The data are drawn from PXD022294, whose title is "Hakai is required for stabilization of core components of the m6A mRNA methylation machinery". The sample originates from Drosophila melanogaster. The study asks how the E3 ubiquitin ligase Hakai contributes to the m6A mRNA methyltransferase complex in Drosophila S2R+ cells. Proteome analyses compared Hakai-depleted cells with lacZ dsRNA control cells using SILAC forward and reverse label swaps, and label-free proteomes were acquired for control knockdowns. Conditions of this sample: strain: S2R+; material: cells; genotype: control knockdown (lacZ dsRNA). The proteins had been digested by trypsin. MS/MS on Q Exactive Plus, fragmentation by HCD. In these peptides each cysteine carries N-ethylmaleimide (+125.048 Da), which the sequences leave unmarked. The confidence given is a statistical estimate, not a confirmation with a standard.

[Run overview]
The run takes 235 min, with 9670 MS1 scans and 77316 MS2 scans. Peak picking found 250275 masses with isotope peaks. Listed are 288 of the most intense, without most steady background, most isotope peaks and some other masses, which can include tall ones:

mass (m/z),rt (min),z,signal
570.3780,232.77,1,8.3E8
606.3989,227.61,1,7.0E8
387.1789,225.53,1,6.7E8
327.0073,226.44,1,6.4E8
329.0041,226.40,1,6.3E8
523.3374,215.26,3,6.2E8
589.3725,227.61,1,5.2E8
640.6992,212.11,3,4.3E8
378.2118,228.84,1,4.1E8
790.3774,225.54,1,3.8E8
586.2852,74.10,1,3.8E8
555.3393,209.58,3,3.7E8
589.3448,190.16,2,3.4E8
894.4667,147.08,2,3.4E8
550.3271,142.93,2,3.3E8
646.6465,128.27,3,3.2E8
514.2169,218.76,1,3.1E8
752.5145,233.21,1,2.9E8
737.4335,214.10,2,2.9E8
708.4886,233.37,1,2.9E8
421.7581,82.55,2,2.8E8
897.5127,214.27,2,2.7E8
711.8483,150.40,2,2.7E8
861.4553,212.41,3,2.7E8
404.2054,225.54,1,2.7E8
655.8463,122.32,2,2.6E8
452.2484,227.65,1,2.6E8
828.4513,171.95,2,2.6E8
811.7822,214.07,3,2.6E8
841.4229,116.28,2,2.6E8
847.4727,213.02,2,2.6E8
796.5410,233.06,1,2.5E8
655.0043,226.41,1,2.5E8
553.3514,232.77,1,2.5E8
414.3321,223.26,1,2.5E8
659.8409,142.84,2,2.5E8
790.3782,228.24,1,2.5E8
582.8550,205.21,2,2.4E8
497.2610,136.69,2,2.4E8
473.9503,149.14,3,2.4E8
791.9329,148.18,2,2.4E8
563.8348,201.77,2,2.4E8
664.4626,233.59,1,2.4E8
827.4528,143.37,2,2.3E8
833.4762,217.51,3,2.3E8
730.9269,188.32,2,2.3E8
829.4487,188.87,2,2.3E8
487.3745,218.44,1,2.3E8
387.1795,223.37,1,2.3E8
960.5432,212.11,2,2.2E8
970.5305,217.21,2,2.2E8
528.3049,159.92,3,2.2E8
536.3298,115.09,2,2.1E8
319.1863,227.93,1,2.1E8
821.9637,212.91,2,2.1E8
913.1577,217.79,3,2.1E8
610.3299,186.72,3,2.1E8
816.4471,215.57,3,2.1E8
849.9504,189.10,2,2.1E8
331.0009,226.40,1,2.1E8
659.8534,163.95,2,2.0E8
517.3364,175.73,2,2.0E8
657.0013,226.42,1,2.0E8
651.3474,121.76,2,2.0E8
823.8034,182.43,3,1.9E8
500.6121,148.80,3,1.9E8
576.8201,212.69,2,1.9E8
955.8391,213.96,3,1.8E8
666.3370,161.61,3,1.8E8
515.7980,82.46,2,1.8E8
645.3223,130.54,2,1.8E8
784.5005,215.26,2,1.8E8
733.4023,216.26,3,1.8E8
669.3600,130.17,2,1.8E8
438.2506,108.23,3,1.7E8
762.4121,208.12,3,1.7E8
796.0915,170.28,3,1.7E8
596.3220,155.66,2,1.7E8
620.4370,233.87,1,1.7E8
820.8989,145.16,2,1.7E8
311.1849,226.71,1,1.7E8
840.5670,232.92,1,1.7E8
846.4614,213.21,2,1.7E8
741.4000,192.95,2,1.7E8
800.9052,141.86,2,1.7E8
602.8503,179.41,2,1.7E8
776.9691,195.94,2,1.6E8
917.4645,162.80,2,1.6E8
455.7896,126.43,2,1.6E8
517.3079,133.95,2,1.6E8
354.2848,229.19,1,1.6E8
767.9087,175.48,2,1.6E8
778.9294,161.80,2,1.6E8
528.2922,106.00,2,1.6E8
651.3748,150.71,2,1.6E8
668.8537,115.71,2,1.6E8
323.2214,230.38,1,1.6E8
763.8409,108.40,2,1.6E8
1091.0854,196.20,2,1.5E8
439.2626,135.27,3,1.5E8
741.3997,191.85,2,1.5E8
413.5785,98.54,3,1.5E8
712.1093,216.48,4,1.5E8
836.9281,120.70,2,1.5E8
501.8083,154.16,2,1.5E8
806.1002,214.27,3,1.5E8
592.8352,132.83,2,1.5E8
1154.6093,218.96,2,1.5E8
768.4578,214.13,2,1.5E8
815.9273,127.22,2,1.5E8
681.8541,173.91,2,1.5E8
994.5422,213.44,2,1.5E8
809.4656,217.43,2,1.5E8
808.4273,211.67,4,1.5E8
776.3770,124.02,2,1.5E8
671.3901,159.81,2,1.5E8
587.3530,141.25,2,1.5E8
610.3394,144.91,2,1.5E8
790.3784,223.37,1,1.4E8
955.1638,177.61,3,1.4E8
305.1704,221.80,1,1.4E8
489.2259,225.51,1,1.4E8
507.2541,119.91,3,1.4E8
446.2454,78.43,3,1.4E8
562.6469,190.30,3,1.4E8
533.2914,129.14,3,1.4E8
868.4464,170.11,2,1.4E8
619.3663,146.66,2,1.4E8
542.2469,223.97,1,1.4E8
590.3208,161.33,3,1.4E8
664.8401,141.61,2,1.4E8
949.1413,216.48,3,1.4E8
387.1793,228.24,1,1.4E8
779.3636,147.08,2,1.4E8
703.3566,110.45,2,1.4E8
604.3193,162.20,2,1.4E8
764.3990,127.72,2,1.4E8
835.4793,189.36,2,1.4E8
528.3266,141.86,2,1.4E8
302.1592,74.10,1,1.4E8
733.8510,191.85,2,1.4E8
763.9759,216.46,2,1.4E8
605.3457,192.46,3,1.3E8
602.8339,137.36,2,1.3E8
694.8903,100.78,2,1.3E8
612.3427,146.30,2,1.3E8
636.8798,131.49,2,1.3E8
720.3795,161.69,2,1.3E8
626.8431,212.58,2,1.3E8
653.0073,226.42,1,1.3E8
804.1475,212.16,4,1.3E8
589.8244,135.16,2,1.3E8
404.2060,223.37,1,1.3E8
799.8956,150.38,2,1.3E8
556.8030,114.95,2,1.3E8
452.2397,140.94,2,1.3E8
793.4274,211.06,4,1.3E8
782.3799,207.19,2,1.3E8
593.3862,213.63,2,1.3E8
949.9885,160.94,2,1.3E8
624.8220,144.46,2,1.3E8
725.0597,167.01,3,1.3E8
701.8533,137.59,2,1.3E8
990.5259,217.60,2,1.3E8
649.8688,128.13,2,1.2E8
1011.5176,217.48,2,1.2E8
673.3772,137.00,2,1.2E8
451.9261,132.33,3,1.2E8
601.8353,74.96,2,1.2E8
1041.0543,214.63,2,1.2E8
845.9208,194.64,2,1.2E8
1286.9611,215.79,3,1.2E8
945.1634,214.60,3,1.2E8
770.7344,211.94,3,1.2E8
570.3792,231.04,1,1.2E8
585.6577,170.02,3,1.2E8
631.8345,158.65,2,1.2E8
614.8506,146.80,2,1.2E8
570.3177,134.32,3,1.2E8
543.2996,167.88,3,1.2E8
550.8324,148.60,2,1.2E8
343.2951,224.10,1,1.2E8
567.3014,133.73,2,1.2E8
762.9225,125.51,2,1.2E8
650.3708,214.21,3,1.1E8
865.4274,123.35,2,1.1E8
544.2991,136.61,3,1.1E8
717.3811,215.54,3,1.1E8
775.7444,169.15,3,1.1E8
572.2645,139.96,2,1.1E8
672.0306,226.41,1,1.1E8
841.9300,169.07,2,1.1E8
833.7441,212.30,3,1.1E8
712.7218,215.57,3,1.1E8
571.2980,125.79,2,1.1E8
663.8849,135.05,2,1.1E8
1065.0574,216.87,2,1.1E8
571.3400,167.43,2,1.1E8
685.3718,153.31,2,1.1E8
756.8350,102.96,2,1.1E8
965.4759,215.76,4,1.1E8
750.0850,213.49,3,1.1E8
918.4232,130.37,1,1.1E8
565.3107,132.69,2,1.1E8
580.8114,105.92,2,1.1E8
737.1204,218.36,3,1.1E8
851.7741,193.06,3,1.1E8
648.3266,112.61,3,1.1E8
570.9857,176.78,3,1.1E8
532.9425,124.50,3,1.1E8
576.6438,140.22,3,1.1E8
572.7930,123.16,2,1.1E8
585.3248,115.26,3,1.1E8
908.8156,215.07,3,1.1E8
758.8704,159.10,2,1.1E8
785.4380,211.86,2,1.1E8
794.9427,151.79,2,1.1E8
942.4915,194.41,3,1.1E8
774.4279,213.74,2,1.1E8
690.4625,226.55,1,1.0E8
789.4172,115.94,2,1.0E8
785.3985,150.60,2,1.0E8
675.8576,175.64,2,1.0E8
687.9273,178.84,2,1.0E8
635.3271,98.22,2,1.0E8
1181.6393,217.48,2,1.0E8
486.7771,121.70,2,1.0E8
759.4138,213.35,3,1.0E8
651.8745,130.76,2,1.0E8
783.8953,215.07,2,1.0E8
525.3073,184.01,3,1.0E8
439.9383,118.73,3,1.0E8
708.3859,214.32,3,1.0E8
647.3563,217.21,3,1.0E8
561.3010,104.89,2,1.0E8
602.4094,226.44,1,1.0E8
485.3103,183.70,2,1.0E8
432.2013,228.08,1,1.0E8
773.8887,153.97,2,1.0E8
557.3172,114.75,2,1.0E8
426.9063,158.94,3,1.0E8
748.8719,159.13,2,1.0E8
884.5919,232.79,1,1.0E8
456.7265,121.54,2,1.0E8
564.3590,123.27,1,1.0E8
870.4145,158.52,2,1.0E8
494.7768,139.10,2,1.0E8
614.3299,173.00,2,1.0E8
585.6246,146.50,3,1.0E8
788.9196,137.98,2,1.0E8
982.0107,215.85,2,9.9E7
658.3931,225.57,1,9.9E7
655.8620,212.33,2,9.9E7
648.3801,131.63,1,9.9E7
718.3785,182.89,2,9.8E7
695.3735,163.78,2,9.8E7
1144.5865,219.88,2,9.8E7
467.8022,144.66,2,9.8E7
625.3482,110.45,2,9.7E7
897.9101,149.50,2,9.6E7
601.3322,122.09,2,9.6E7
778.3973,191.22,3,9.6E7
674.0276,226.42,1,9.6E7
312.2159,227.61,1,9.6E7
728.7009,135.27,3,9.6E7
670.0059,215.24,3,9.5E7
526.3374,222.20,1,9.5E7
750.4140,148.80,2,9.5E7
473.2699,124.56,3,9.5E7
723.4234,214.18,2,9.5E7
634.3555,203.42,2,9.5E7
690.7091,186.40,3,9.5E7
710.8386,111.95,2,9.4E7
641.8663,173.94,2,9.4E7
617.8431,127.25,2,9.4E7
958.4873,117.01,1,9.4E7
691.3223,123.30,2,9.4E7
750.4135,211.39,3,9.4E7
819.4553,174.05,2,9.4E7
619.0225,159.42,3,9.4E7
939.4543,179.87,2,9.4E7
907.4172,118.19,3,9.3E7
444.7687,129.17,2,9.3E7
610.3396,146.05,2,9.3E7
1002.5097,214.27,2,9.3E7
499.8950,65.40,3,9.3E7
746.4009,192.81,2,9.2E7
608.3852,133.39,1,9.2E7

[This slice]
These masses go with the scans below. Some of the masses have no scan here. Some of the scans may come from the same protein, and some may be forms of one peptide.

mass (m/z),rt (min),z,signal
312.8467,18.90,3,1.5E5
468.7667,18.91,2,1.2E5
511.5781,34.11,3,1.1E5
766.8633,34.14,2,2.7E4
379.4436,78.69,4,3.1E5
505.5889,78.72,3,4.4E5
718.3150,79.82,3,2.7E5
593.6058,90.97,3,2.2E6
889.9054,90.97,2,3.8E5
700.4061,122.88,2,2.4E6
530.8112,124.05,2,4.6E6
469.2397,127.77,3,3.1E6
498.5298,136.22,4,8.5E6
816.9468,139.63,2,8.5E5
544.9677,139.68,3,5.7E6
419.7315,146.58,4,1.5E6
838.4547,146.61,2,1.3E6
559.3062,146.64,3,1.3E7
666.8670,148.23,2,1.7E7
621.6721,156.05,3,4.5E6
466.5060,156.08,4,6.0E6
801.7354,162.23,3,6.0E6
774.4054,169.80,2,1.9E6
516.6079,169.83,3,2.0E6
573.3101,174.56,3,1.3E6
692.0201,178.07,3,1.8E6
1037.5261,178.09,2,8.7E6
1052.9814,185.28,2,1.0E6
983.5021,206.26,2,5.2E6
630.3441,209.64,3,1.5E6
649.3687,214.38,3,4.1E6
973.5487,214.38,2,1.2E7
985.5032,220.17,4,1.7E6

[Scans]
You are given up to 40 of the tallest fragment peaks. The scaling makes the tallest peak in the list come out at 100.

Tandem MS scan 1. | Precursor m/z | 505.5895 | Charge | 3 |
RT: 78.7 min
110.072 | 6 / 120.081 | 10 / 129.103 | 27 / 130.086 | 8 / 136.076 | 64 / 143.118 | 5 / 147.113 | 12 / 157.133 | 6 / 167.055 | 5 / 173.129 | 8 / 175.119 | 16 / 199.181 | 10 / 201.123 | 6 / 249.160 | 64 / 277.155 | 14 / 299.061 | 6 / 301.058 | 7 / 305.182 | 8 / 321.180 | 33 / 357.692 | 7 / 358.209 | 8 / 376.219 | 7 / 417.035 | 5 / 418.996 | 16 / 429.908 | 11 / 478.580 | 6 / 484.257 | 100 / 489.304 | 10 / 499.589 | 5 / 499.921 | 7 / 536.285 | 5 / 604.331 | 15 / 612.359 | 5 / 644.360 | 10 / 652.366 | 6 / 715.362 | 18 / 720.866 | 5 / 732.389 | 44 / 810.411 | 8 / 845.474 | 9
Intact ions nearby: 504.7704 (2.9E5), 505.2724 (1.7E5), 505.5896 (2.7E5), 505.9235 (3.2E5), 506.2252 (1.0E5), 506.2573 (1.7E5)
Peptide call: IRDNM(+15.99)IDFYRR [long shot, 30%]
Protein: E3 ubiquitin-protein ligase UBR1 (Ubr1, Q9VX91), if the peptide is right
Ions assigned: imm(F) at 120.08; imm(Y) at 136.08; y1 at 175.12; y4^2+ at 321.18; prec-64^3+ at 484.26; prec-18^3+ at 499.59; prec-17^3+ at 499.92; b7-64 at 810.41
Probable co-eluting peptide: YLQDLATGK, charge 2, m/z 504.77; its peaks: y1 at 147.11; b2 at 277.16; y3 at 305.18; y4 at 376.22; y5 at 489.30; y6 at 604.33; y7 at 732.39; y8 at 845.47

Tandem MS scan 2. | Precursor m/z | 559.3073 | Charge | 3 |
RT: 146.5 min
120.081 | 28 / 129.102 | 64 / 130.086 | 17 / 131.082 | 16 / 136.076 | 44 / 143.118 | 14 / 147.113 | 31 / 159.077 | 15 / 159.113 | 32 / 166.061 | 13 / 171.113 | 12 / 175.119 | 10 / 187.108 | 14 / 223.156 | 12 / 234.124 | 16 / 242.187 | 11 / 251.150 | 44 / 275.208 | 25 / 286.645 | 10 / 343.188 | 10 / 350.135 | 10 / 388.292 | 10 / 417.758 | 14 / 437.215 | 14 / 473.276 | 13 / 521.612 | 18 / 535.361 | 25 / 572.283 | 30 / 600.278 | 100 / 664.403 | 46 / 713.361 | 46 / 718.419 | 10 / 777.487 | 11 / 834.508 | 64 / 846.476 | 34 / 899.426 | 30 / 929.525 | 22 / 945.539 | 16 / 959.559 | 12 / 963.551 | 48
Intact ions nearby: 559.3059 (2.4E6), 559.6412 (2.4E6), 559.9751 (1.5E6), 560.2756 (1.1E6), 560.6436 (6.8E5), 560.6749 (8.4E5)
Peptide call: LHADYIEGIEFLKK [near certain, 99%]
Protein: E3 ubiquitin-protein ligase UBR1 (Ubr1, Q9VX91)
Ions assigned: imm(F) at 120.08; y1-18 at 129.10; y1-17 at 130.09; imm(Y) at 136.08; internal GI-28 at 143.12; y1 at 147.11; internal GI at 171.11; a2 at 223.16; internal LK at 242.19; b2 at 251.15; y2 at 275.21; internal ADY at 350.14; y3 at 388.29; y7^2+ at 417.76; b4 at 437.22; y8-18^2+ at 473.28; y13^3+ at 521.61; y4 at 535.36; a5 at 572.28; b5 at 600.28; y5 at 664.40; b6 at 713.36; y6 at 777.49; y7 at 834.51; b8 at 899.43; y8-18 at 945.54; y8 at 963.55

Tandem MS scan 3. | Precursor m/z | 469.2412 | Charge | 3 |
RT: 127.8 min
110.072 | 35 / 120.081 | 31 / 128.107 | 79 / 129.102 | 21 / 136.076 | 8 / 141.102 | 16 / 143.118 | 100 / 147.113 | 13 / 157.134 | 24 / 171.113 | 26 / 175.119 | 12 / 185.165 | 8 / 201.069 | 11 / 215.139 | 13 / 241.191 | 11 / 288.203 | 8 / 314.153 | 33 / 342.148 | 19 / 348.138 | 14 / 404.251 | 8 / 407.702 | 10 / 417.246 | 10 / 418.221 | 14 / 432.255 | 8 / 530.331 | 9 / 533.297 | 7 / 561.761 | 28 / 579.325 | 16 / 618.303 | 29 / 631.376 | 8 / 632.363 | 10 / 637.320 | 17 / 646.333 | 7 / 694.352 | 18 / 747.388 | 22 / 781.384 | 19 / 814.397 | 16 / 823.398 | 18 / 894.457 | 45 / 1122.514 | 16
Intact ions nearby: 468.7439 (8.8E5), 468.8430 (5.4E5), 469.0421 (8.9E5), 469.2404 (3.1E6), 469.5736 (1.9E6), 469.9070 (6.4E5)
Peptide call: AVLCFDVEKEK [near certain, 99%]
Protein: E3 ubiquitin-protein ligase UBR1 (Ubr1, Q9VX91)
Ions assigned: imm(F) at 120.08; y1-18 at 129.10; a2 at 143.12; y1 at 147.11; b2 at 171.11; internal LC-28 at 314.15; internal LC at 342.15; y3 at 404.25; y4 at 533.30; y8^2+ at 561.76; y9^2+ at 618.30; y5 at 632.36; y6 at 747.39; y7 at 894.46; y8 at 1122.51

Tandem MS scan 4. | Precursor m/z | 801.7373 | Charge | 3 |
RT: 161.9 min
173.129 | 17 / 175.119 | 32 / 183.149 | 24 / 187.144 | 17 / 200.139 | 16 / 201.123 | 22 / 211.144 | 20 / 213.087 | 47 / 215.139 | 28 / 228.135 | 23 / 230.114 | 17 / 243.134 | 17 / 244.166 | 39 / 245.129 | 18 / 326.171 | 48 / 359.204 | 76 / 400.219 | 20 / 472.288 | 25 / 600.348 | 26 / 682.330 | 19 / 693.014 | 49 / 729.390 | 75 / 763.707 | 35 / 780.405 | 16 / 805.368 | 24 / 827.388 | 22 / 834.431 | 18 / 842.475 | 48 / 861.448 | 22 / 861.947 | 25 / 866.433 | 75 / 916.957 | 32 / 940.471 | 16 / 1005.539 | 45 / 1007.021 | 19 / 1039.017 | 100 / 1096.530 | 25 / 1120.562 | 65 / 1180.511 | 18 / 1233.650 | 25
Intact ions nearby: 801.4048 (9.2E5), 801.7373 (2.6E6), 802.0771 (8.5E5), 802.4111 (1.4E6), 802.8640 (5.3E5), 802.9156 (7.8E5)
Peptide call: AEKAPNSELTQ(+0.98)LDYIEQLPSR [likely, 80%] or AEKAPNSELTQLDYIEQLPSR selected as M+1 [long shot, 10%]
The extra dalton could be deamidation or an isotope peak.
Protein: E3 ubiquitin-protein ligase UBR1 (Ubr1, Q9VX91)
Ions assigned for the first candidate: y1 at 175.12; y4-17^2+ at 228.14; y3 at 359.20; b4 at 400.22; y4 at 472.29; y5 at 600.35; y6 at 729.39; y13-17^2+ at 780.41; b8 at 827.39; y7 at 842.48; b9 at 940.47; y8 at 1005.54; y9 at 1120.56; y10 at 1233.65

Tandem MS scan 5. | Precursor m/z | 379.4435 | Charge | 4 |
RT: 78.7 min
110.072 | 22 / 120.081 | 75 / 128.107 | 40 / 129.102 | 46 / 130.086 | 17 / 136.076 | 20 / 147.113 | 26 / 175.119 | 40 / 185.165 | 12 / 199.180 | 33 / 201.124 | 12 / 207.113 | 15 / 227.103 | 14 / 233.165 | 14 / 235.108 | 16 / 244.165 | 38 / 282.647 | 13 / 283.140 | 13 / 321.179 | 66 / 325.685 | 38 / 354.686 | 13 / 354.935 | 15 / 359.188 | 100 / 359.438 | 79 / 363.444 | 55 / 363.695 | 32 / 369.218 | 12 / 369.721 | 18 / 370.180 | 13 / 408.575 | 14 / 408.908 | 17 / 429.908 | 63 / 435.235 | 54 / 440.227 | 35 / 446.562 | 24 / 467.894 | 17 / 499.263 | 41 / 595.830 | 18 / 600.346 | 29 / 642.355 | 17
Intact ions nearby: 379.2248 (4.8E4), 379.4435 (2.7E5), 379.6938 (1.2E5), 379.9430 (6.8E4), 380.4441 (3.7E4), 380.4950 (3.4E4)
Peptide call: IRDNM(+15.99)IDFYRR [likely, 70%]
Protein: E3 ubiquitin-protein ligase UBR1 (Ubr1, Q9VX91), if the peptide is right
Ions assigned: imm(F) at 120.08; imm(Y) at 136.08; y1 at 175.12; y4^2+ at 321.18; prec-64^4+ at 363.44; prec-64^4+ isotope at 363.70; y5-17^2+ at 370.18; y6^2+ at 435.24; y10^3+ at 467.89; b4 at 499.26

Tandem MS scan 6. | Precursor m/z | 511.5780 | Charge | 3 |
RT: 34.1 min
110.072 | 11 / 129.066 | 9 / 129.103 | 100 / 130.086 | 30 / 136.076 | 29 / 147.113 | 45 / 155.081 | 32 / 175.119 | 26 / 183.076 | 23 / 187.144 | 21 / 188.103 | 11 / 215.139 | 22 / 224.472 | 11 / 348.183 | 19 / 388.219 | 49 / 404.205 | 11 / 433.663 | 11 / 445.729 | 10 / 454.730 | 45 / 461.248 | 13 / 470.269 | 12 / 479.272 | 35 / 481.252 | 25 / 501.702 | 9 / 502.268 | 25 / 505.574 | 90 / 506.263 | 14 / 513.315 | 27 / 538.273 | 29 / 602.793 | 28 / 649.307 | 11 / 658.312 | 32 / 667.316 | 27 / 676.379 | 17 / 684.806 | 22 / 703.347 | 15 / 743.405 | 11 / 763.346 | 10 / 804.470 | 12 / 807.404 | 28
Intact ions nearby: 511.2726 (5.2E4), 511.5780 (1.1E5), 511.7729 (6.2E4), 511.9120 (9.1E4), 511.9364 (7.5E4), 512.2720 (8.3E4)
Peptide call: QAEENADERTLEK [near certain, 99%]
Protein: IP13216p (tank, Q9VR33)
Ions assigned: y1-18 at 129.10; y1-17 at 130.09; y1 at 147.11; b2-17 at 183.08; internal TL-28 at 187.14; internal TL at 215.14; y6^2+ at 388.22; y7^2+ at 445.73; y8^2+ at 481.25; prec-18^3+ at 505.57; y9^2+ at 538.27; y10^2+ at 602.79; y11-18^2+ at 658.31; y11^2+ at 667.32; b12-18^2+ at 684.81

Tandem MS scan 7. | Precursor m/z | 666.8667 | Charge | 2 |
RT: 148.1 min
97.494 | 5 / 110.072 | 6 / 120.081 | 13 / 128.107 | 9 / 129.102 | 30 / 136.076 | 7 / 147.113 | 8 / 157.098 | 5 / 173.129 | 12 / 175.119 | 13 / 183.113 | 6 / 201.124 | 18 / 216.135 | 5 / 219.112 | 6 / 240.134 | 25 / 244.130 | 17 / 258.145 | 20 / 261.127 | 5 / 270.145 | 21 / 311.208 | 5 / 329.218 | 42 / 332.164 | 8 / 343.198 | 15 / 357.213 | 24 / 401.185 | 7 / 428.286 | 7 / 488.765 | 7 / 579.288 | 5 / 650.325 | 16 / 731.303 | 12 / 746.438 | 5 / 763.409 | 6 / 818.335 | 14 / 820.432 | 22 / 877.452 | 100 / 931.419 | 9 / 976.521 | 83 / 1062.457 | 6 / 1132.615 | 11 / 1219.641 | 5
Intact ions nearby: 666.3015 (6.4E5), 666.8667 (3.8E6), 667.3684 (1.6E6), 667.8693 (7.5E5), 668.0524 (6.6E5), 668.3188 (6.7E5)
Peptide call: LSGVVGGLAQFER [near certain, 99%]
Protein: E3 ubiquitin-protein ligase UBR1 (Ubr1, Q9VX91)
Ions assigned: imm(F) at 120.08; internal GV-28 at 129.10; internal GV at 157.10; a2 at 173.13; y1 at 175.12; b2-18 at 183.11; b2 at 201.12; b3-18 at 240.13; internal SGV at 244.13; b3 at 258.15; a4 at 329.22; internal SGVV at 343.20; b4 at 357.21; y9^2+ at 488.77; y4 at 579.29; y5 at 650.33; y6 at 763.41; y7 at 820.43; y8 at 877.45; y9 at 976.52; y11 at 1132.62; y12 at 1219.64

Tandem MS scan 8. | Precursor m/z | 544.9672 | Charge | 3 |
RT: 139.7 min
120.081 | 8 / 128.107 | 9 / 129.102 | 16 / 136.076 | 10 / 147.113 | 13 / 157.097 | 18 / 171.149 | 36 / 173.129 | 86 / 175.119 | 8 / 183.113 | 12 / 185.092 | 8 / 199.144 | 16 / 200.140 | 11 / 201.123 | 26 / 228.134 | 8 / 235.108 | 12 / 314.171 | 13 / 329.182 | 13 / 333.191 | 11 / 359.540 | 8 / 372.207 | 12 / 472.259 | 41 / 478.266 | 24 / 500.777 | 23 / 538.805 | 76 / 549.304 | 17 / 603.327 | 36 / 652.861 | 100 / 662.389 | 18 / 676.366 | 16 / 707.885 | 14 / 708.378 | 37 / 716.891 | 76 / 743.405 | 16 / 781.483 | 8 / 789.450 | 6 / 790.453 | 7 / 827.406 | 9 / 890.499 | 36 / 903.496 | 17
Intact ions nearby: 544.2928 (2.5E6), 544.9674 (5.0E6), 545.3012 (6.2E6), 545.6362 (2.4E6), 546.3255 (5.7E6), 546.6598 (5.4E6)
Peptide call: SLQVEPCLRPLPR [very likely, 90%]
Protein: E3 ubiquitin-protein ligase UBR1 (Ubr1, Q9VX91)
Ions assigned: a2 at 173.13; y1 at 175.12; b2-18 at 183.11; internal QV-28 at 200.14; b2 at 201.12; internal QV at 228.13; b3 at 329.18; y8^2+ at 538.81; y9^2+ at 603.33; y10^2+ at 652.86; y11-18^2+ at 707.89; y11-17^2+ at 708.38; y11^2+ at 716.89
Probable co-eluting peptide: VVDLLAPYAK, charge 2, m/z 544.82; its peaks: y1 at 147.11; b2 at 199.14; b3 at 314.17; y4 at 478.27; y5 at 549.30; y6 at 662.39; y8 at 890.50

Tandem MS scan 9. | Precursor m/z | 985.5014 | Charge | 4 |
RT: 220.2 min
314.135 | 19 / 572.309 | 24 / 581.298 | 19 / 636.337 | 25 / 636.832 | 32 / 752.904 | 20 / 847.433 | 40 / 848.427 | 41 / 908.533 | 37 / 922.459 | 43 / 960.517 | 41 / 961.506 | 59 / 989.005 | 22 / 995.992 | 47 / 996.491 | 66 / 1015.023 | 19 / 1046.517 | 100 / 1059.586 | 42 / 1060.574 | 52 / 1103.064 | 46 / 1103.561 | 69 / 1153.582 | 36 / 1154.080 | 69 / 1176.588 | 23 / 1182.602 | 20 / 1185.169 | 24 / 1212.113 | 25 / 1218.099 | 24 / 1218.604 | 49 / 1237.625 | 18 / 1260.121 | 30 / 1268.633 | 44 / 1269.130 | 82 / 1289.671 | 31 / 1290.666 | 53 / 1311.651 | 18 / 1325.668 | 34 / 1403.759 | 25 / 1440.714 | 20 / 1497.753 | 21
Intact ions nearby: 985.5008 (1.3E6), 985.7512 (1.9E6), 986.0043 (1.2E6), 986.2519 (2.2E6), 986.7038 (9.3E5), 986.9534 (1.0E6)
Peptide call: no confident match
Several fragments fit a peptide of similar m/z: KVNYENVIVTEITETLTFFAQSVESGSKLESLM(+15.99)SK, charge 4, m/z 985.26; its peaks: y5 at 581.30; b7 at 847.43; b8 at 960.52; b9 at 1059.59; y11 at 1182.60; b11 at 1289.67; y12 at 1311.65; y14 at 1497.75

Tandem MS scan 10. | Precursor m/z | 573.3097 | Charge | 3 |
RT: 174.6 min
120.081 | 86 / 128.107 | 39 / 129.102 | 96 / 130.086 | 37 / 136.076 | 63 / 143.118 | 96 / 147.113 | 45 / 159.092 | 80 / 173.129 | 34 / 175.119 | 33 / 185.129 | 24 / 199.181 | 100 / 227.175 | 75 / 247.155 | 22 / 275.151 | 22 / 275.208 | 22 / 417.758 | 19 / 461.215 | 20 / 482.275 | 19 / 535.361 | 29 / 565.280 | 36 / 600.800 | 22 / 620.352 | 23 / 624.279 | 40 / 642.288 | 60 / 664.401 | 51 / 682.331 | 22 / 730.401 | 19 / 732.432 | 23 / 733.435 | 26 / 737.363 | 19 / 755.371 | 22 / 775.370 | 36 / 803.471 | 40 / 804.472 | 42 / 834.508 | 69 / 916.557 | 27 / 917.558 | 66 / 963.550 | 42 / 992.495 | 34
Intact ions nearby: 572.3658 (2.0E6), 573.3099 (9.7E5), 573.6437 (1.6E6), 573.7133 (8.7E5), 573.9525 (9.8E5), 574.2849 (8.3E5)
Compared with scan 2, this peptide measures about 42.01 Da heavier. Recurring here: scan 2's y1, y2, y4, y5, y7, y7^2+ and y8. Moved by the same mass: scan 2's b5 to 642.29, b6 to 755.37.
Peptide call: (+42.01)-LHADYIEGIEFLKK [very likely, 90%]
Protein: E3 ubiquitin-protein ligase UBR1 (Ubr1, Q9VX91)
Ions assigned: imm(F) at 120.08; a1 at 128.11; y1-18 at 129.10; y1-17 at 130.09; imm(Y) at 136.08; y1 at 147.11; b2-18 at 275.15; y2 at 275.21; y7^2+ at 417.76; b4-18 at 461.22; y8^2+ at 482.28; y4 at 535.36; y10^2+ at 620.35; b5-18 at 624.28; b5 at 642.29; y5 at 664.40; b6-18 at 737.36; b6 at 755.37; y7 at 834.51; y8 at 963.55

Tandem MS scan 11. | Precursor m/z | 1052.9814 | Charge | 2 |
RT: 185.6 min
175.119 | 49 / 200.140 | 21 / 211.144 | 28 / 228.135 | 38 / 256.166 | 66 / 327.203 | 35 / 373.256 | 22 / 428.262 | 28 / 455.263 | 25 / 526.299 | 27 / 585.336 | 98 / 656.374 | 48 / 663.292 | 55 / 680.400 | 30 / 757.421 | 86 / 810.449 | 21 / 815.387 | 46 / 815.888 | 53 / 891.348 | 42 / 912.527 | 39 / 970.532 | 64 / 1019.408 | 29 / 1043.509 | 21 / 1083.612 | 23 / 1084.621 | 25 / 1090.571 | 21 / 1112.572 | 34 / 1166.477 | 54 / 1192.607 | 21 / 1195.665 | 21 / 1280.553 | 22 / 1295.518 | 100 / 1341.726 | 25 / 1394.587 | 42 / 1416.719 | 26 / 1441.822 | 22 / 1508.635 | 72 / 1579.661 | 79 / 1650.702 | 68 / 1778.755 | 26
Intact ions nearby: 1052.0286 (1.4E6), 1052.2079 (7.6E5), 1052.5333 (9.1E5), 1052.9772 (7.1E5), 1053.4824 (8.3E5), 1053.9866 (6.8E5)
Peptide call: AALAQAANVEFQCPYCR [near certain, 99%]
Protein: E3 ubiquitin-protein ligase UBR1 (Ubr1, Q9VX91)
Ions assigned: y1 at 175.12; b3 at 256.17; b4 at 327.20; b5 at 455.26; b6 at 526.30; y4 at 663.29; b9 at 810.45; y5 at 891.35; y6 at 1019.41; y7 at 1166.48; y8 at 1295.52; y9 at 1394.59; y10 at 1508.64; y11 at 1579.66; y12 at 1650.70; y13 at 1778.76

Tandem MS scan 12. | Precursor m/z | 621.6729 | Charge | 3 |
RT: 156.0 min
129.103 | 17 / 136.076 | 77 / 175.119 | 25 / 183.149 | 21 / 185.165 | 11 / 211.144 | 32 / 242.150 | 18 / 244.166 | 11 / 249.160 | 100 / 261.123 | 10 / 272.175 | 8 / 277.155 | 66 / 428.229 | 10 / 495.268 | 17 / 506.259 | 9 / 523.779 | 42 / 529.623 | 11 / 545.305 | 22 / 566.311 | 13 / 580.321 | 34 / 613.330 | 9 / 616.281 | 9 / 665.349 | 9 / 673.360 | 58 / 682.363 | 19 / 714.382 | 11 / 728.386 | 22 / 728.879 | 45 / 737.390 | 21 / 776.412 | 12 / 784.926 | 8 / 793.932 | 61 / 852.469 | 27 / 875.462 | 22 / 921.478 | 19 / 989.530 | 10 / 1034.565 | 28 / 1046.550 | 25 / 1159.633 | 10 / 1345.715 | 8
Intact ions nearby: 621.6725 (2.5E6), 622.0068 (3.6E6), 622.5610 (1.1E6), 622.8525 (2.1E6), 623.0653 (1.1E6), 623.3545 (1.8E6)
Peptide call: IYLQWLGHGLHGEIAR [near certain, 99%]
Protein: E3 ubiquitin-protein ligase UBR1 (Ubr1, Q9VX91)
Ions assigned: imm(Y) at 136.08; y1 at 175.12; internal LQ at 242.15; a2 at 249.16; b2 at 277.16; internal LQW at 428.23; y9^2+ at 495.27; y10^2+ at 523.78; y14^3+ at 529.62; y5 at 545.31; y11^2+ at 580.32; y12^2+ at 673.36; y6 at 682.36; y13-18^2+ at 728.39; y13-17^2+ at 728.88; y13^2+ at 737.39; y14-18^2+ at 784.93; y14^2+ at 793.93; y8 at 852.47; y15^2+ at 875.46; y9 at 989.53; y10 at 1046.55; y11 at 1159.63; y12 at 1345.72

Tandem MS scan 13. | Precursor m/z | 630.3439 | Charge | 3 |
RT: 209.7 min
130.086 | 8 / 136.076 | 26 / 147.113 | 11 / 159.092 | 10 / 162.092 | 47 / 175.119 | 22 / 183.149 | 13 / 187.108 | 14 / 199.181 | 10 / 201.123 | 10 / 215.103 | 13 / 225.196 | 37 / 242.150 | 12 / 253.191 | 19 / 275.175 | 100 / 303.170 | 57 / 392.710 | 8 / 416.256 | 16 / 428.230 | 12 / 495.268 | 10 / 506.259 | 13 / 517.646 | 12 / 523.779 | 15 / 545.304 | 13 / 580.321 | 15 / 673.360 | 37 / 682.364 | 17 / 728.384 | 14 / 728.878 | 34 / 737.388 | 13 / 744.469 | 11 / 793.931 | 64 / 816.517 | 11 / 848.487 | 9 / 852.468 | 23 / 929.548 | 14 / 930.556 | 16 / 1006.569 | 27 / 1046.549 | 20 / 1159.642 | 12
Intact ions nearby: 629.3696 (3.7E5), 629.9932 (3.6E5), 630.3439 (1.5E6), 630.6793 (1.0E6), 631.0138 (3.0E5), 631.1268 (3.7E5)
Compared with scan 12, the neutral mass is about 26.01 Da heavier. The peaks in common include scan 12's y9^2+, y10, y10^2+, y11, y11^2+, y12^2+, y13^2+ and y14^2+. Moved by the same mass: that scan's b2 to 303.17.
Peptide call: (+26.02)-IYLQWLGHGLHGEIAR [likely, 80%]
Protein: E3 ubiquitin-protein ligase UBR1 (Ubr1, Q9VX91), if the peptide is right
Ions assigned: imm(Y) at 136.08; imm(W) at 159.09; y1 at 175.12; internal LQ at 242.15; a2 at 275.18; b2 at 303.17; b3 at 416.26; internal LQW at 428.23; y9^2+ at 495.27; y10^2+ at 523.78; y5 at 545.30; y11^2+ at 580.32; y12^2+ at 673.36; y6 at 682.36; y13-18^2+ at 728.38; y13-17^2+ at 728.88; y13^2+ at 737.39; y14^2+ at 793.93; y8 at 852.47; y10 at 1046.55; y11 at 1159.64

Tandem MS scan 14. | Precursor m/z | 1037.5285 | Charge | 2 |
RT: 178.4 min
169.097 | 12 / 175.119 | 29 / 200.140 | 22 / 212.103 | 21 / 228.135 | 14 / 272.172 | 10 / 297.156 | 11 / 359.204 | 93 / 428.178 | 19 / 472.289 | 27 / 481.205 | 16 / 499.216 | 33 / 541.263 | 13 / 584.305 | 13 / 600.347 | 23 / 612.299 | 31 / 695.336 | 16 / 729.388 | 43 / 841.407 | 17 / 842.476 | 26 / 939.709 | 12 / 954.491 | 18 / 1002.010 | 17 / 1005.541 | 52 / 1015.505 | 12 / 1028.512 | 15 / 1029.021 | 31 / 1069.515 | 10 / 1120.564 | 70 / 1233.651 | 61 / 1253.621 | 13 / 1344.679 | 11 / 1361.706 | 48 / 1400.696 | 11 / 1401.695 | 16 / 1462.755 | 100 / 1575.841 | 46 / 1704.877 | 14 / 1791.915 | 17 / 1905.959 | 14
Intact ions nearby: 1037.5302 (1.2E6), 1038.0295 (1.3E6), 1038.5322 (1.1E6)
Peptide call: APNSELTQLDYIEQLPSR [near certain, 99%]
Protein: E3 ubiquitin-protein ligase UBR1 (Ubr1, Q9VX91)
Ions assigned: b2 at 169.10; y1 at 175.12; internal PN at 212.10; y3 at 359.20; internal PNSE at 428.18; y4 at 472.29; b5-18 at 481.21; b5 at 499.22; internal PNSEL at 541.26; a6 at 584.31; y5 at 600.35; b6 at 612.30; b7-18 at 695.34; y6 at 729.39; b8 at 841.41; y7 at 842.48; b9 at 954.49; y17^2+ at 1002.01; y8 at 1005.54; prec-17^2+ at 1029.02; b10 at 1069.52; y9 at 1120.56; y10 at 1233.65; y11-17 at 1344.68; y11 at 1361.71; y12 at 1462.76; y13 at 1575.84; y14 at 1704.88; y15 at 1791.92; y16 at 1905.96

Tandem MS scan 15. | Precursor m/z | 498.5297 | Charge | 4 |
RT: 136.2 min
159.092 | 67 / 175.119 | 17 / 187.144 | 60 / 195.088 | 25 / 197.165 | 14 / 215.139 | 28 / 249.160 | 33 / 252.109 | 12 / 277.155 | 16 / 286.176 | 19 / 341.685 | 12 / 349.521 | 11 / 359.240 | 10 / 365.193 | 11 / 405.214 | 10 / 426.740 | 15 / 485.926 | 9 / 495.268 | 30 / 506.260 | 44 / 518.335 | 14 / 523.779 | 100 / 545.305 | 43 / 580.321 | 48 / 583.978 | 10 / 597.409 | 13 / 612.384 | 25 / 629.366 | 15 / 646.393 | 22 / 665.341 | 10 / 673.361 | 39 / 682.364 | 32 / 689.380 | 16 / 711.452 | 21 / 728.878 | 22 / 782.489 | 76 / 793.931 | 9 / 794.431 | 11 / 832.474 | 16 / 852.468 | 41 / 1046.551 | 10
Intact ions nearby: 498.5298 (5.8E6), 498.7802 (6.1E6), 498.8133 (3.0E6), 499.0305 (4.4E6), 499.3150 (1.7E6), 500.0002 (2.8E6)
Compared with scan 12, the neutral mass is about 128.09 Da heavier. The peaks in common include that scan's y6, y8, y9^2+, y10, y10^2+, y11^2+, y12^2+ and y14^2+.
Peptide call: KIYLQWLGHGLHGEIAR [near certain, 99%]
Protein: E3 ubiquitin-protein ligase UBR1 (Ubr1, Q9VX91)
Ions assigned: imm(W) at 159.09; y1 at 175.12; internal GH at 195.09; internal IY-28 at 249.16; internal GHG at 252.11; internal IY at 277.16; y6^2+ at 341.69; y10^3+ at 349.52; y3 at 359.24; internal LGHG at 365.19; internal YLQ at 405.21; y8^2+ at 426.74; y9^2+ at 495.27; b4 at 518.34; y10^2+ at 523.78; y5 at 545.31; y11^2+ at 580.32; y15^3+ at 583.98; b5-17 at 629.37; b5 at 646.39; y6-17 at 665.34; y12^2+ at 673.36; y6 at 682.36; y13-17^2+ at 728.88; y14^2+ at 793.93; y14^2+ isotope at 794.43; b6 at 832.47; y8 at 852.47; y10 at 1046.55
Probable co-eluting peptide: TLAVLNPLR, charge 2, m/z 498.81; its peaks: b2 at 215.14; b3 at 286.18; y5 at 612.38; y6 at 711.45; y7 at 782.49

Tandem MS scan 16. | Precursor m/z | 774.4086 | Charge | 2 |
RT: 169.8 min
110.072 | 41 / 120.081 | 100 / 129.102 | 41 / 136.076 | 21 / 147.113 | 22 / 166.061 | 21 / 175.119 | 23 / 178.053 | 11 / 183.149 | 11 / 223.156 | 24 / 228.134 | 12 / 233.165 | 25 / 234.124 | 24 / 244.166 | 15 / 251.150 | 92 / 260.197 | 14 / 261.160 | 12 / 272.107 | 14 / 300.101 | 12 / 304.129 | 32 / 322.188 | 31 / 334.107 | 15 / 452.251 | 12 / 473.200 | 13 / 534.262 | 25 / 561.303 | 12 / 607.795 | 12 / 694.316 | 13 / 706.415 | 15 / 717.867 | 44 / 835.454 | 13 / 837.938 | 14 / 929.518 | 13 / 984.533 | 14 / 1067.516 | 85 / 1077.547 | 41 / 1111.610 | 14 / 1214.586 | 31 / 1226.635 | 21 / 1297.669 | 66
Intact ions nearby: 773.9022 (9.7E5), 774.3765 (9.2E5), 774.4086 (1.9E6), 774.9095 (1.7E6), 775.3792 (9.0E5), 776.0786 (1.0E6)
Compared with scan 2, this peptide measures about 128.10 Da lighter. Recurring here: that scan's b2 and y1. Moved by the same mass: that scan's y3 to 260.20 (y2 here), y7 to 706.42 (y6 here), y8 to 835.45 (y7 here).
Peptide call: LHADYIEGIEFLK [near certain, 99%]
Protein: E3 ubiquitin-protein ligase UBR1 (Ubr1, Q9VX91)
Ions assigned: imm(H) at 110.07; imm(F) at 120.08; y1-18 at 129.10; imm(Y) at 136.08; y1 at 147.11; a2 at 223.16; internal FL-28 at 233.17; b2 at 251.15; y2 at 260.20; internal FL at 261.16; b3 at 322.19; y6 at 706.42; y12^2+ at 717.87; y7 at 835.45; y9 at 1111.61; y10 at 1226.64; y11 at 1297.67

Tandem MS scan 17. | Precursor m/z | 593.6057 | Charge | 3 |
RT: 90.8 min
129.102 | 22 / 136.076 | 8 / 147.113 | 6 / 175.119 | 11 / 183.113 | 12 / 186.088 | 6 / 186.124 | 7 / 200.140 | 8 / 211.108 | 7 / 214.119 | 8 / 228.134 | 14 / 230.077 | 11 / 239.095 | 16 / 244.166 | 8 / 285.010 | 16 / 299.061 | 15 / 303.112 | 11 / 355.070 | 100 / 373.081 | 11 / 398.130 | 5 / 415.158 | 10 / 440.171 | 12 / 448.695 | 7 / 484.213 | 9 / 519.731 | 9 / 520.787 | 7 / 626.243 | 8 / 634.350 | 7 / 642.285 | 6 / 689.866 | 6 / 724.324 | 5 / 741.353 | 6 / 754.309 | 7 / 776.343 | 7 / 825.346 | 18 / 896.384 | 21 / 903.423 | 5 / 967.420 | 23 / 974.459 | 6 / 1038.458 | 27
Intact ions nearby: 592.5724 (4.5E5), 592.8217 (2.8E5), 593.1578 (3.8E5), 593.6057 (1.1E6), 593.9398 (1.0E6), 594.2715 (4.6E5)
Peptide call: LNDNANVAAAAQWHHM(+15.99) [near certain, 99%]
Protein: E3 ubiquitin-protein ligase UBR1 (Ubr1, Q9VX91)
Ions assigned: internal NA at 186.09; internal NV-28 at 186.12; a2 at 200.14; b2-17 at 211.11; internal NV at 214.12; b2 at 228.13; internal ND at 230.08; y2 at 303.11; internal NDNA at 415.16; y3 at 440.17; y7^2+ at 448.70; y8^2+ at 484.21; y9^2+ at 519.73; b6 at 642.29; b7-17 at 724.32; b7 at 741.35; y5 at 754.31; y14^2+ at 776.34; y6 at 825.35; y7 at 896.38; y8-64 at 903.42; y8 at 967.42; y9-64 at 974.46; y9 at 1038.46

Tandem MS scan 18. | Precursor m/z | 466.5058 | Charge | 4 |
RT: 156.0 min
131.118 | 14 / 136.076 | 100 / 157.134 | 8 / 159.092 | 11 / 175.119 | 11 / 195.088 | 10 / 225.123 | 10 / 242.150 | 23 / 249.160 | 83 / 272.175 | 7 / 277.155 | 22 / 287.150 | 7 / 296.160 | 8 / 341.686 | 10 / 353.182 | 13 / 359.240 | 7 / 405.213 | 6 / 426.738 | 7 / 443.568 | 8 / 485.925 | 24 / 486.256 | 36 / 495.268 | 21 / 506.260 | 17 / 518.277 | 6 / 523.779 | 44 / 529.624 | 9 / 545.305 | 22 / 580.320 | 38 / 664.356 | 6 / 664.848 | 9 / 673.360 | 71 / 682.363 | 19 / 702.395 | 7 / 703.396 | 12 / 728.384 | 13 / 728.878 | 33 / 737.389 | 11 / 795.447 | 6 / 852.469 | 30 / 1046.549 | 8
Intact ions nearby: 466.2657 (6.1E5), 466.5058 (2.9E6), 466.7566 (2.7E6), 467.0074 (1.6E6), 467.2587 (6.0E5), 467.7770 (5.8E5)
Same neutral mass as scan 12, at another charge and at about the same time. Shared peaks include scan 12's y8, y9^2+, y10, y10^2+, y11^2+, y12^2+, y13^2+ and y14^3+.
Peptide call: IYLQWLGHGLHGEIAR [near certain, 99%]
Protein: E3 ubiquitin-protein ligase UBR1 (Ubr1, Q9VX91)
Ions assigned: imm(Y) at 136.08; imm(W) at 159.09; y1 at 175.12; internal GH at 195.09; internal LQ at 242.15; a2 at 249.16; b2 at 277.16; y6^2+ at 341.69; y3 at 359.24; internal YLQ at 405.21; y8^2+ at 426.74; y9^2+ at 495.27; y10^2+ at 523.78; y14^3+ at 529.62; y5 at 545.31; y11^2+ at 580.32; y6-18 at 664.36; y12-17^2+ at 664.85; y12^2+ at 673.36; y6 at 682.36; y13-18^2+ at 728.38; y13-17^2+ at 728.88; y13^2+ at 737.39; y7 at 795.45; y8 at 852.47; y10 at 1046.55

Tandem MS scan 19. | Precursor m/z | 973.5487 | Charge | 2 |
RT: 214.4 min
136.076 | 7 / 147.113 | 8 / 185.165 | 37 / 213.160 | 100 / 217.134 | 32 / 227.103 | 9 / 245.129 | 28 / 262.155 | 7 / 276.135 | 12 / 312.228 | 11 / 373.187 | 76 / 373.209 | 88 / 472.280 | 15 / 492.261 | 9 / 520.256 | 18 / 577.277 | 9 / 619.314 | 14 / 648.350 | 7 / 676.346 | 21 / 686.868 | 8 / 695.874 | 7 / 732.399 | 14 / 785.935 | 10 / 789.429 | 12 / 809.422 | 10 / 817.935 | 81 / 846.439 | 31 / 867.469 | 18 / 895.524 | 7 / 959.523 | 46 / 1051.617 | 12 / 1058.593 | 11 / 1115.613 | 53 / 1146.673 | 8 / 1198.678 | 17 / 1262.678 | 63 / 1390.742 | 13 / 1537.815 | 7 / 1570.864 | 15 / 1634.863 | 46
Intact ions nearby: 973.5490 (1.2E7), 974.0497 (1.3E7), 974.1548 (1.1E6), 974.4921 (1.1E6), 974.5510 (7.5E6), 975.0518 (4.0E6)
Peptide call: VLVPFQFGVLNLM(+15.99)VPEK [near certain, 99%]
Protein: E3 ubiquitin-protein ligase UBR1 (Ubr1, Q9VX91)
Ions assigned: y1 at 147.11; a2 at 185.17; b2 at 213.16; internal PF-28 at 217.13; internal PE at 227.10; internal PF at 245.13; internal FQ at 276.14; b3 at 312.23; internal PFQ at 373.19; y3 at 373.21; y4 at 472.28; internal PFQF at 520.26; internal PFQFG at 577.28; y5 at 619.31; internal PFQFGV at 676.35; y12-18^2+ at 686.87; y12^2+ at 695.87; y6 at 732.40; y14-64^2+ at 785.94; y14-17^2+ at 809.42; y14^2+ at 817.94; y7 at 846.44; y15^2+ at 867.47; y8-64 at 895.52; y8 at 959.52; y10-64 at 1051.62; y9 at 1058.59; y10 at 1115.61; y11-64 at 1198.68; y11 at 1262.68; y12 at 1390.74; y13 at 1537.82; y14-64 at 1570.86; y14 at 1634.86

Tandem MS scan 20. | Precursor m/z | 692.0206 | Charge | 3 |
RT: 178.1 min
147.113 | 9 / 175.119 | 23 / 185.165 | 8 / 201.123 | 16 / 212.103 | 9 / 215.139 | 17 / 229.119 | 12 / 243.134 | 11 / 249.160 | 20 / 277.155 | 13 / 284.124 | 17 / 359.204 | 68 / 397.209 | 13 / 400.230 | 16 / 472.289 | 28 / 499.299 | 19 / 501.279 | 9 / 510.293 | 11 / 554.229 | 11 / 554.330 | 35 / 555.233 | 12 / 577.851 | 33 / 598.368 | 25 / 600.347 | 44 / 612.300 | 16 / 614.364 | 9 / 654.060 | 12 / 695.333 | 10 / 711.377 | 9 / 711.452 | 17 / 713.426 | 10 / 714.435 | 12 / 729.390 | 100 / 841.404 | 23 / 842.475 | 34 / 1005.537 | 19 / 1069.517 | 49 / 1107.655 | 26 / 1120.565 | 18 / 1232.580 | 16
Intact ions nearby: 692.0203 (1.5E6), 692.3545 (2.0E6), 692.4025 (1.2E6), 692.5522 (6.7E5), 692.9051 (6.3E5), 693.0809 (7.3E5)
The same neutral mass as scan 14, in a different charge state and at about the same time. Recurring here: scan 14's y1, y3, y4, y5, y6, y7, y8 and y9.
Peptide call: APNSELTQLDYIEQLPSR [near certain, 99%]
Protein: E3 ubiquitin-protein ligase UBR1 (Ubr1, Q9VX91)
Ions assigned: y1 at 175.12; internal LD-28 at 201.12; internal PN at 212.10; internal LT at 215.14; internal LD at 229.12; internal EL at 243.13; internal YI-28 at 249.16; internal YI at 277.16; y3 at 359.20; y4 at 472.29; y5 at 600.35; b6 at 612.30; b7-18 at 695.33; y6-18 at 711.38; y6 at 729.39; b8 at 841.40; y7 at 842.48; y8 at 1005.54; b10 at 1069.52; y9 at 1120.57; b11 at 1232.58

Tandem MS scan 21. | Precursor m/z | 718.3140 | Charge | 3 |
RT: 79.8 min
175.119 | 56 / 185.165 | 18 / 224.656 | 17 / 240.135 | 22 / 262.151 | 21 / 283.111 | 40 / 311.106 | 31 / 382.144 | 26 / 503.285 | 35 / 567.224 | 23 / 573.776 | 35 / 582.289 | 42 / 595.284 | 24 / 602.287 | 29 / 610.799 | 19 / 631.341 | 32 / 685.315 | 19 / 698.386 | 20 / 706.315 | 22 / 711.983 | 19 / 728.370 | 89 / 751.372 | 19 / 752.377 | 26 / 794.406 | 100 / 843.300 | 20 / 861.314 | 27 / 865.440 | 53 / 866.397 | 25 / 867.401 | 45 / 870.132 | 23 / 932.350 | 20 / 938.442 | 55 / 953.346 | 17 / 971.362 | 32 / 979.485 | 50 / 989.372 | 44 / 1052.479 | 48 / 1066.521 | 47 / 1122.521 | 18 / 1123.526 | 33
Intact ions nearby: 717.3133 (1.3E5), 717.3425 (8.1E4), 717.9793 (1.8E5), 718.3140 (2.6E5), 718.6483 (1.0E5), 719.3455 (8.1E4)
Peptide call: unassigned

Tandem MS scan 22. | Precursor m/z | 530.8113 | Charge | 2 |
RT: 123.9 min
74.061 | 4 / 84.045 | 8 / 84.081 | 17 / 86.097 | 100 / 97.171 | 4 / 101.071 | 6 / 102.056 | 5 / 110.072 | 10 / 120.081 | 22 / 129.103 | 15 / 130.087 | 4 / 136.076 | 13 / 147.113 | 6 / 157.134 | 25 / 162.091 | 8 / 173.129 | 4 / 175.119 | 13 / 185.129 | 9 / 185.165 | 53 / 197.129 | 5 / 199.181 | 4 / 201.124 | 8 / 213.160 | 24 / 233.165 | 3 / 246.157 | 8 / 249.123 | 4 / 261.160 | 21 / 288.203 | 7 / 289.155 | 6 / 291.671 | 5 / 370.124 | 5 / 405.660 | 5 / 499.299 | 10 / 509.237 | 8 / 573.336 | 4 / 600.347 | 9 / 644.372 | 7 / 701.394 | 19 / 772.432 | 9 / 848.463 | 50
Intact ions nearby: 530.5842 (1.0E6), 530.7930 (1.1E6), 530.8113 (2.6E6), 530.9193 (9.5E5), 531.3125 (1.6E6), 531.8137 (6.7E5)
Peptide call: VIFTTPNLR [near certain, 99%]
Protein: E3 ubiquitin-protein ligase UBR1 (Ubr1, Q9VX91)
Ions assigned: imm(T) at 74.06; imm(L/I) at 86.10; imm(F) at 120.08; y1 at 175.12; a2 at 185.17; b2 at 213.16; internal IF-28 at 233.17; internal FT at 249.12; internal IF at 261.16; y2 at 288.20; y5-18^2+ at 291.67; y4 at 499.30; y5 at 600.35; y6 at 701.39; y7 at 848.46

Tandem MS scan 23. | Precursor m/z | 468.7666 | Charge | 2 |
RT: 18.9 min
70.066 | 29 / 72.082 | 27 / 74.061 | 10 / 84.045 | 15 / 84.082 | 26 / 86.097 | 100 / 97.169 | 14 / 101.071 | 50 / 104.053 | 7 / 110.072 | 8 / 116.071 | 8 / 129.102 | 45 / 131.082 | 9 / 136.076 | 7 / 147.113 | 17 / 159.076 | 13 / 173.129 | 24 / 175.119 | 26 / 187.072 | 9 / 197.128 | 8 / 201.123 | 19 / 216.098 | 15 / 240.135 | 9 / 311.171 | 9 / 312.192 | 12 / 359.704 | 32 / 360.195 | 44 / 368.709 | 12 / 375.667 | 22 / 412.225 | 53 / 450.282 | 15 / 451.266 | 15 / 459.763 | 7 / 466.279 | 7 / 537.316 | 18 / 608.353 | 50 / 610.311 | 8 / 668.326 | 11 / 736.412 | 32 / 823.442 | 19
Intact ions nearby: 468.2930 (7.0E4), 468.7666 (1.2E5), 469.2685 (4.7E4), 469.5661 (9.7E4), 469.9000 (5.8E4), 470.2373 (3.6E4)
Peptide call: LSQAAYRK [near certain, 99%]
Protein: E3 ubiquitin-protein ligase UBR1 (Ubr1, Q9VX91)
Ions assigned: imm(Q-17) at 84.05; imm(K-17) at 84.08; imm(L/I) at 86.10; imm(Q) at 101.07; y1-18 at 129.10; imm(Y) at 136.08; y1 at 147.11; a2 at 173.13; b2 at 201.12; internal SQ at 216.10; b3-18 at 311.17; y6-17^2+ at 360.20; y6^2+ at 368.71; y7^2+ at 412.23; prec-18^2+ at 459.76; y3 at 466.28; y4 at 537.32; y5 at 608.35; y6 at 736.41; y7 at 823.44

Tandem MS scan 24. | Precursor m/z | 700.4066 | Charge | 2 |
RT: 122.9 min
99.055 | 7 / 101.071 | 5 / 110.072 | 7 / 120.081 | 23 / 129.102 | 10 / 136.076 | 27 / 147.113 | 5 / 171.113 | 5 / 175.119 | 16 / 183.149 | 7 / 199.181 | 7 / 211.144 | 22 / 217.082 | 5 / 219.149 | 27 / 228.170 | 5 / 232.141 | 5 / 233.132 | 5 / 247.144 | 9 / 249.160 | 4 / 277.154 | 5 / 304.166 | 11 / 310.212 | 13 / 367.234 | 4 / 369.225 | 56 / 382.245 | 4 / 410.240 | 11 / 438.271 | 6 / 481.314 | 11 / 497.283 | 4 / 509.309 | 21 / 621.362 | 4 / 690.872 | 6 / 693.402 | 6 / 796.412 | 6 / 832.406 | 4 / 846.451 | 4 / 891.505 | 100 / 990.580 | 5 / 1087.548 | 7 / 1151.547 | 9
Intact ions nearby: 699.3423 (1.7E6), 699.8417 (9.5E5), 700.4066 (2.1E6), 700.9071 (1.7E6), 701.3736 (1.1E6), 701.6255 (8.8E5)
Peptide call: GAAPLVPTPVPGAPR [very likely, 90%]
Protein: IP13216p (tank, Q9VR33)
Ions assigned: a2 at 101.07; y1 at 175.12; internal PLV at 310.21; a5 at 382.25; b5 at 410.24; a6 at 481.31; y5 at 497.28; b6 at 509.31; y7 at 693.40; y9 at 891.51; y10 at 990.58

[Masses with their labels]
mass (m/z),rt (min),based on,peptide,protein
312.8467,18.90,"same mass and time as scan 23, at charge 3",LSQAAYRK,Ubr1
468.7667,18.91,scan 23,LSQAAYRK,Ubr1
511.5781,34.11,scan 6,QAEENADERTLEK,tank
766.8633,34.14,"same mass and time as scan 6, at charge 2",QAEENADERTLEK,tank
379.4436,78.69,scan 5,IRDNM(+15.99)IDFYRR (uncertain),"Ubr1, if the peptide is right"
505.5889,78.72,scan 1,IRDNM(+15.99)IDFYRR (only a guess),"Ubr1, if the peptide is right"
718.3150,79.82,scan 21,not assigned,-
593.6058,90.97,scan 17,LNDNANVAAAAQWHHM(+15.99),Ubr1
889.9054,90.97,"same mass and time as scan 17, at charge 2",LNDNANVAAAAQWHHM(+15.99),Ubr1
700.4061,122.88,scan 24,GAAPLVPTPVPGAPR,tank
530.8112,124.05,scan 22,VIFTTPNLR,Ubr1
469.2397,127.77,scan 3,AVLCFDVEKEK,Ubr1
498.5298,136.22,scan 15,KIYLQWLGHGLHGEIAR,Ubr1
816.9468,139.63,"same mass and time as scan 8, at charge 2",SLQVEPCLRPLPR,Ubr1
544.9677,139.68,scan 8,SLQVEPCLRPLPR,Ubr1
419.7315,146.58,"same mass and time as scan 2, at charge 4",LHADYIEGIEFLKK,Ubr1
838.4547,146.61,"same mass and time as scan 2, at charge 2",LHADYIEGIEFLKK,Ubr1
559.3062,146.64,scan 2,LHADYIEGIEFLKK,Ubr1
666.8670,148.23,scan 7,LSGVVGGLAQFER,Ubr1
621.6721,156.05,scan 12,IYLQWLGHGLHGEIAR,Ubr1
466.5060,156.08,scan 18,IYLQWLGHGLHGEIAR,Ubr1
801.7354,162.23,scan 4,AEKAPNSELTQ(+0.98)LDYIEQLPSR (uncertain),Ubr1
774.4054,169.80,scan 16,LHADYIEGIEFLK,Ubr1
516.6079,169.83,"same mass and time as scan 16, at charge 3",LHADYIEGIEFLK,Ubr1
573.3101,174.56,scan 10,(+42.01)-LHADYIEGIEFLKK,Ubr1
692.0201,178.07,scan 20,APNSELTQLDYIEQLPSR,Ubr1
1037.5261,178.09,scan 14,APNSELTQLDYIEQLPSR,Ubr1
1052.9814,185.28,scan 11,AALAQAANVEFQCPYCR,Ubr1
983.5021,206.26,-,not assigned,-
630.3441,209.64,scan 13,(+26.02)-IYLQWLGHGLHGEIAR (uncertain),"Ubr1, if the peptide is right"
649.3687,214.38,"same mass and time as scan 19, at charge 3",VLVPFQFGVLNLM(+15.99)VPEK,Ubr1
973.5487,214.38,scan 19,VLVPFQFGVLNLM(+15.99)VPEK,Ubr1
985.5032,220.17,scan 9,not assigned,-

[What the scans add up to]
- Scans 2, 3, 4, 7, 8, 10, 11, 12, 14, 15, 16, 17, 18, 19, 20, 22 and 23: 14 peptides of E3 ubiquitin-protein ligase UBR1 (Ubr1, Q9VX91). These scans cover residues 1155-1163, 1203-1219, 1282-1294, 1305-1318, 1435-1451, 1479-1489, 1493-1513, 1657-1669 and 1785-1824 of its 1824 residues. Scans 1, 5 and 13 may belong here too.
- Scans 6 and 24: 2 peptides of IP13216p (tank, Q9VR33). These scans cover residues 78-90 and 464-478 of its 497 residues.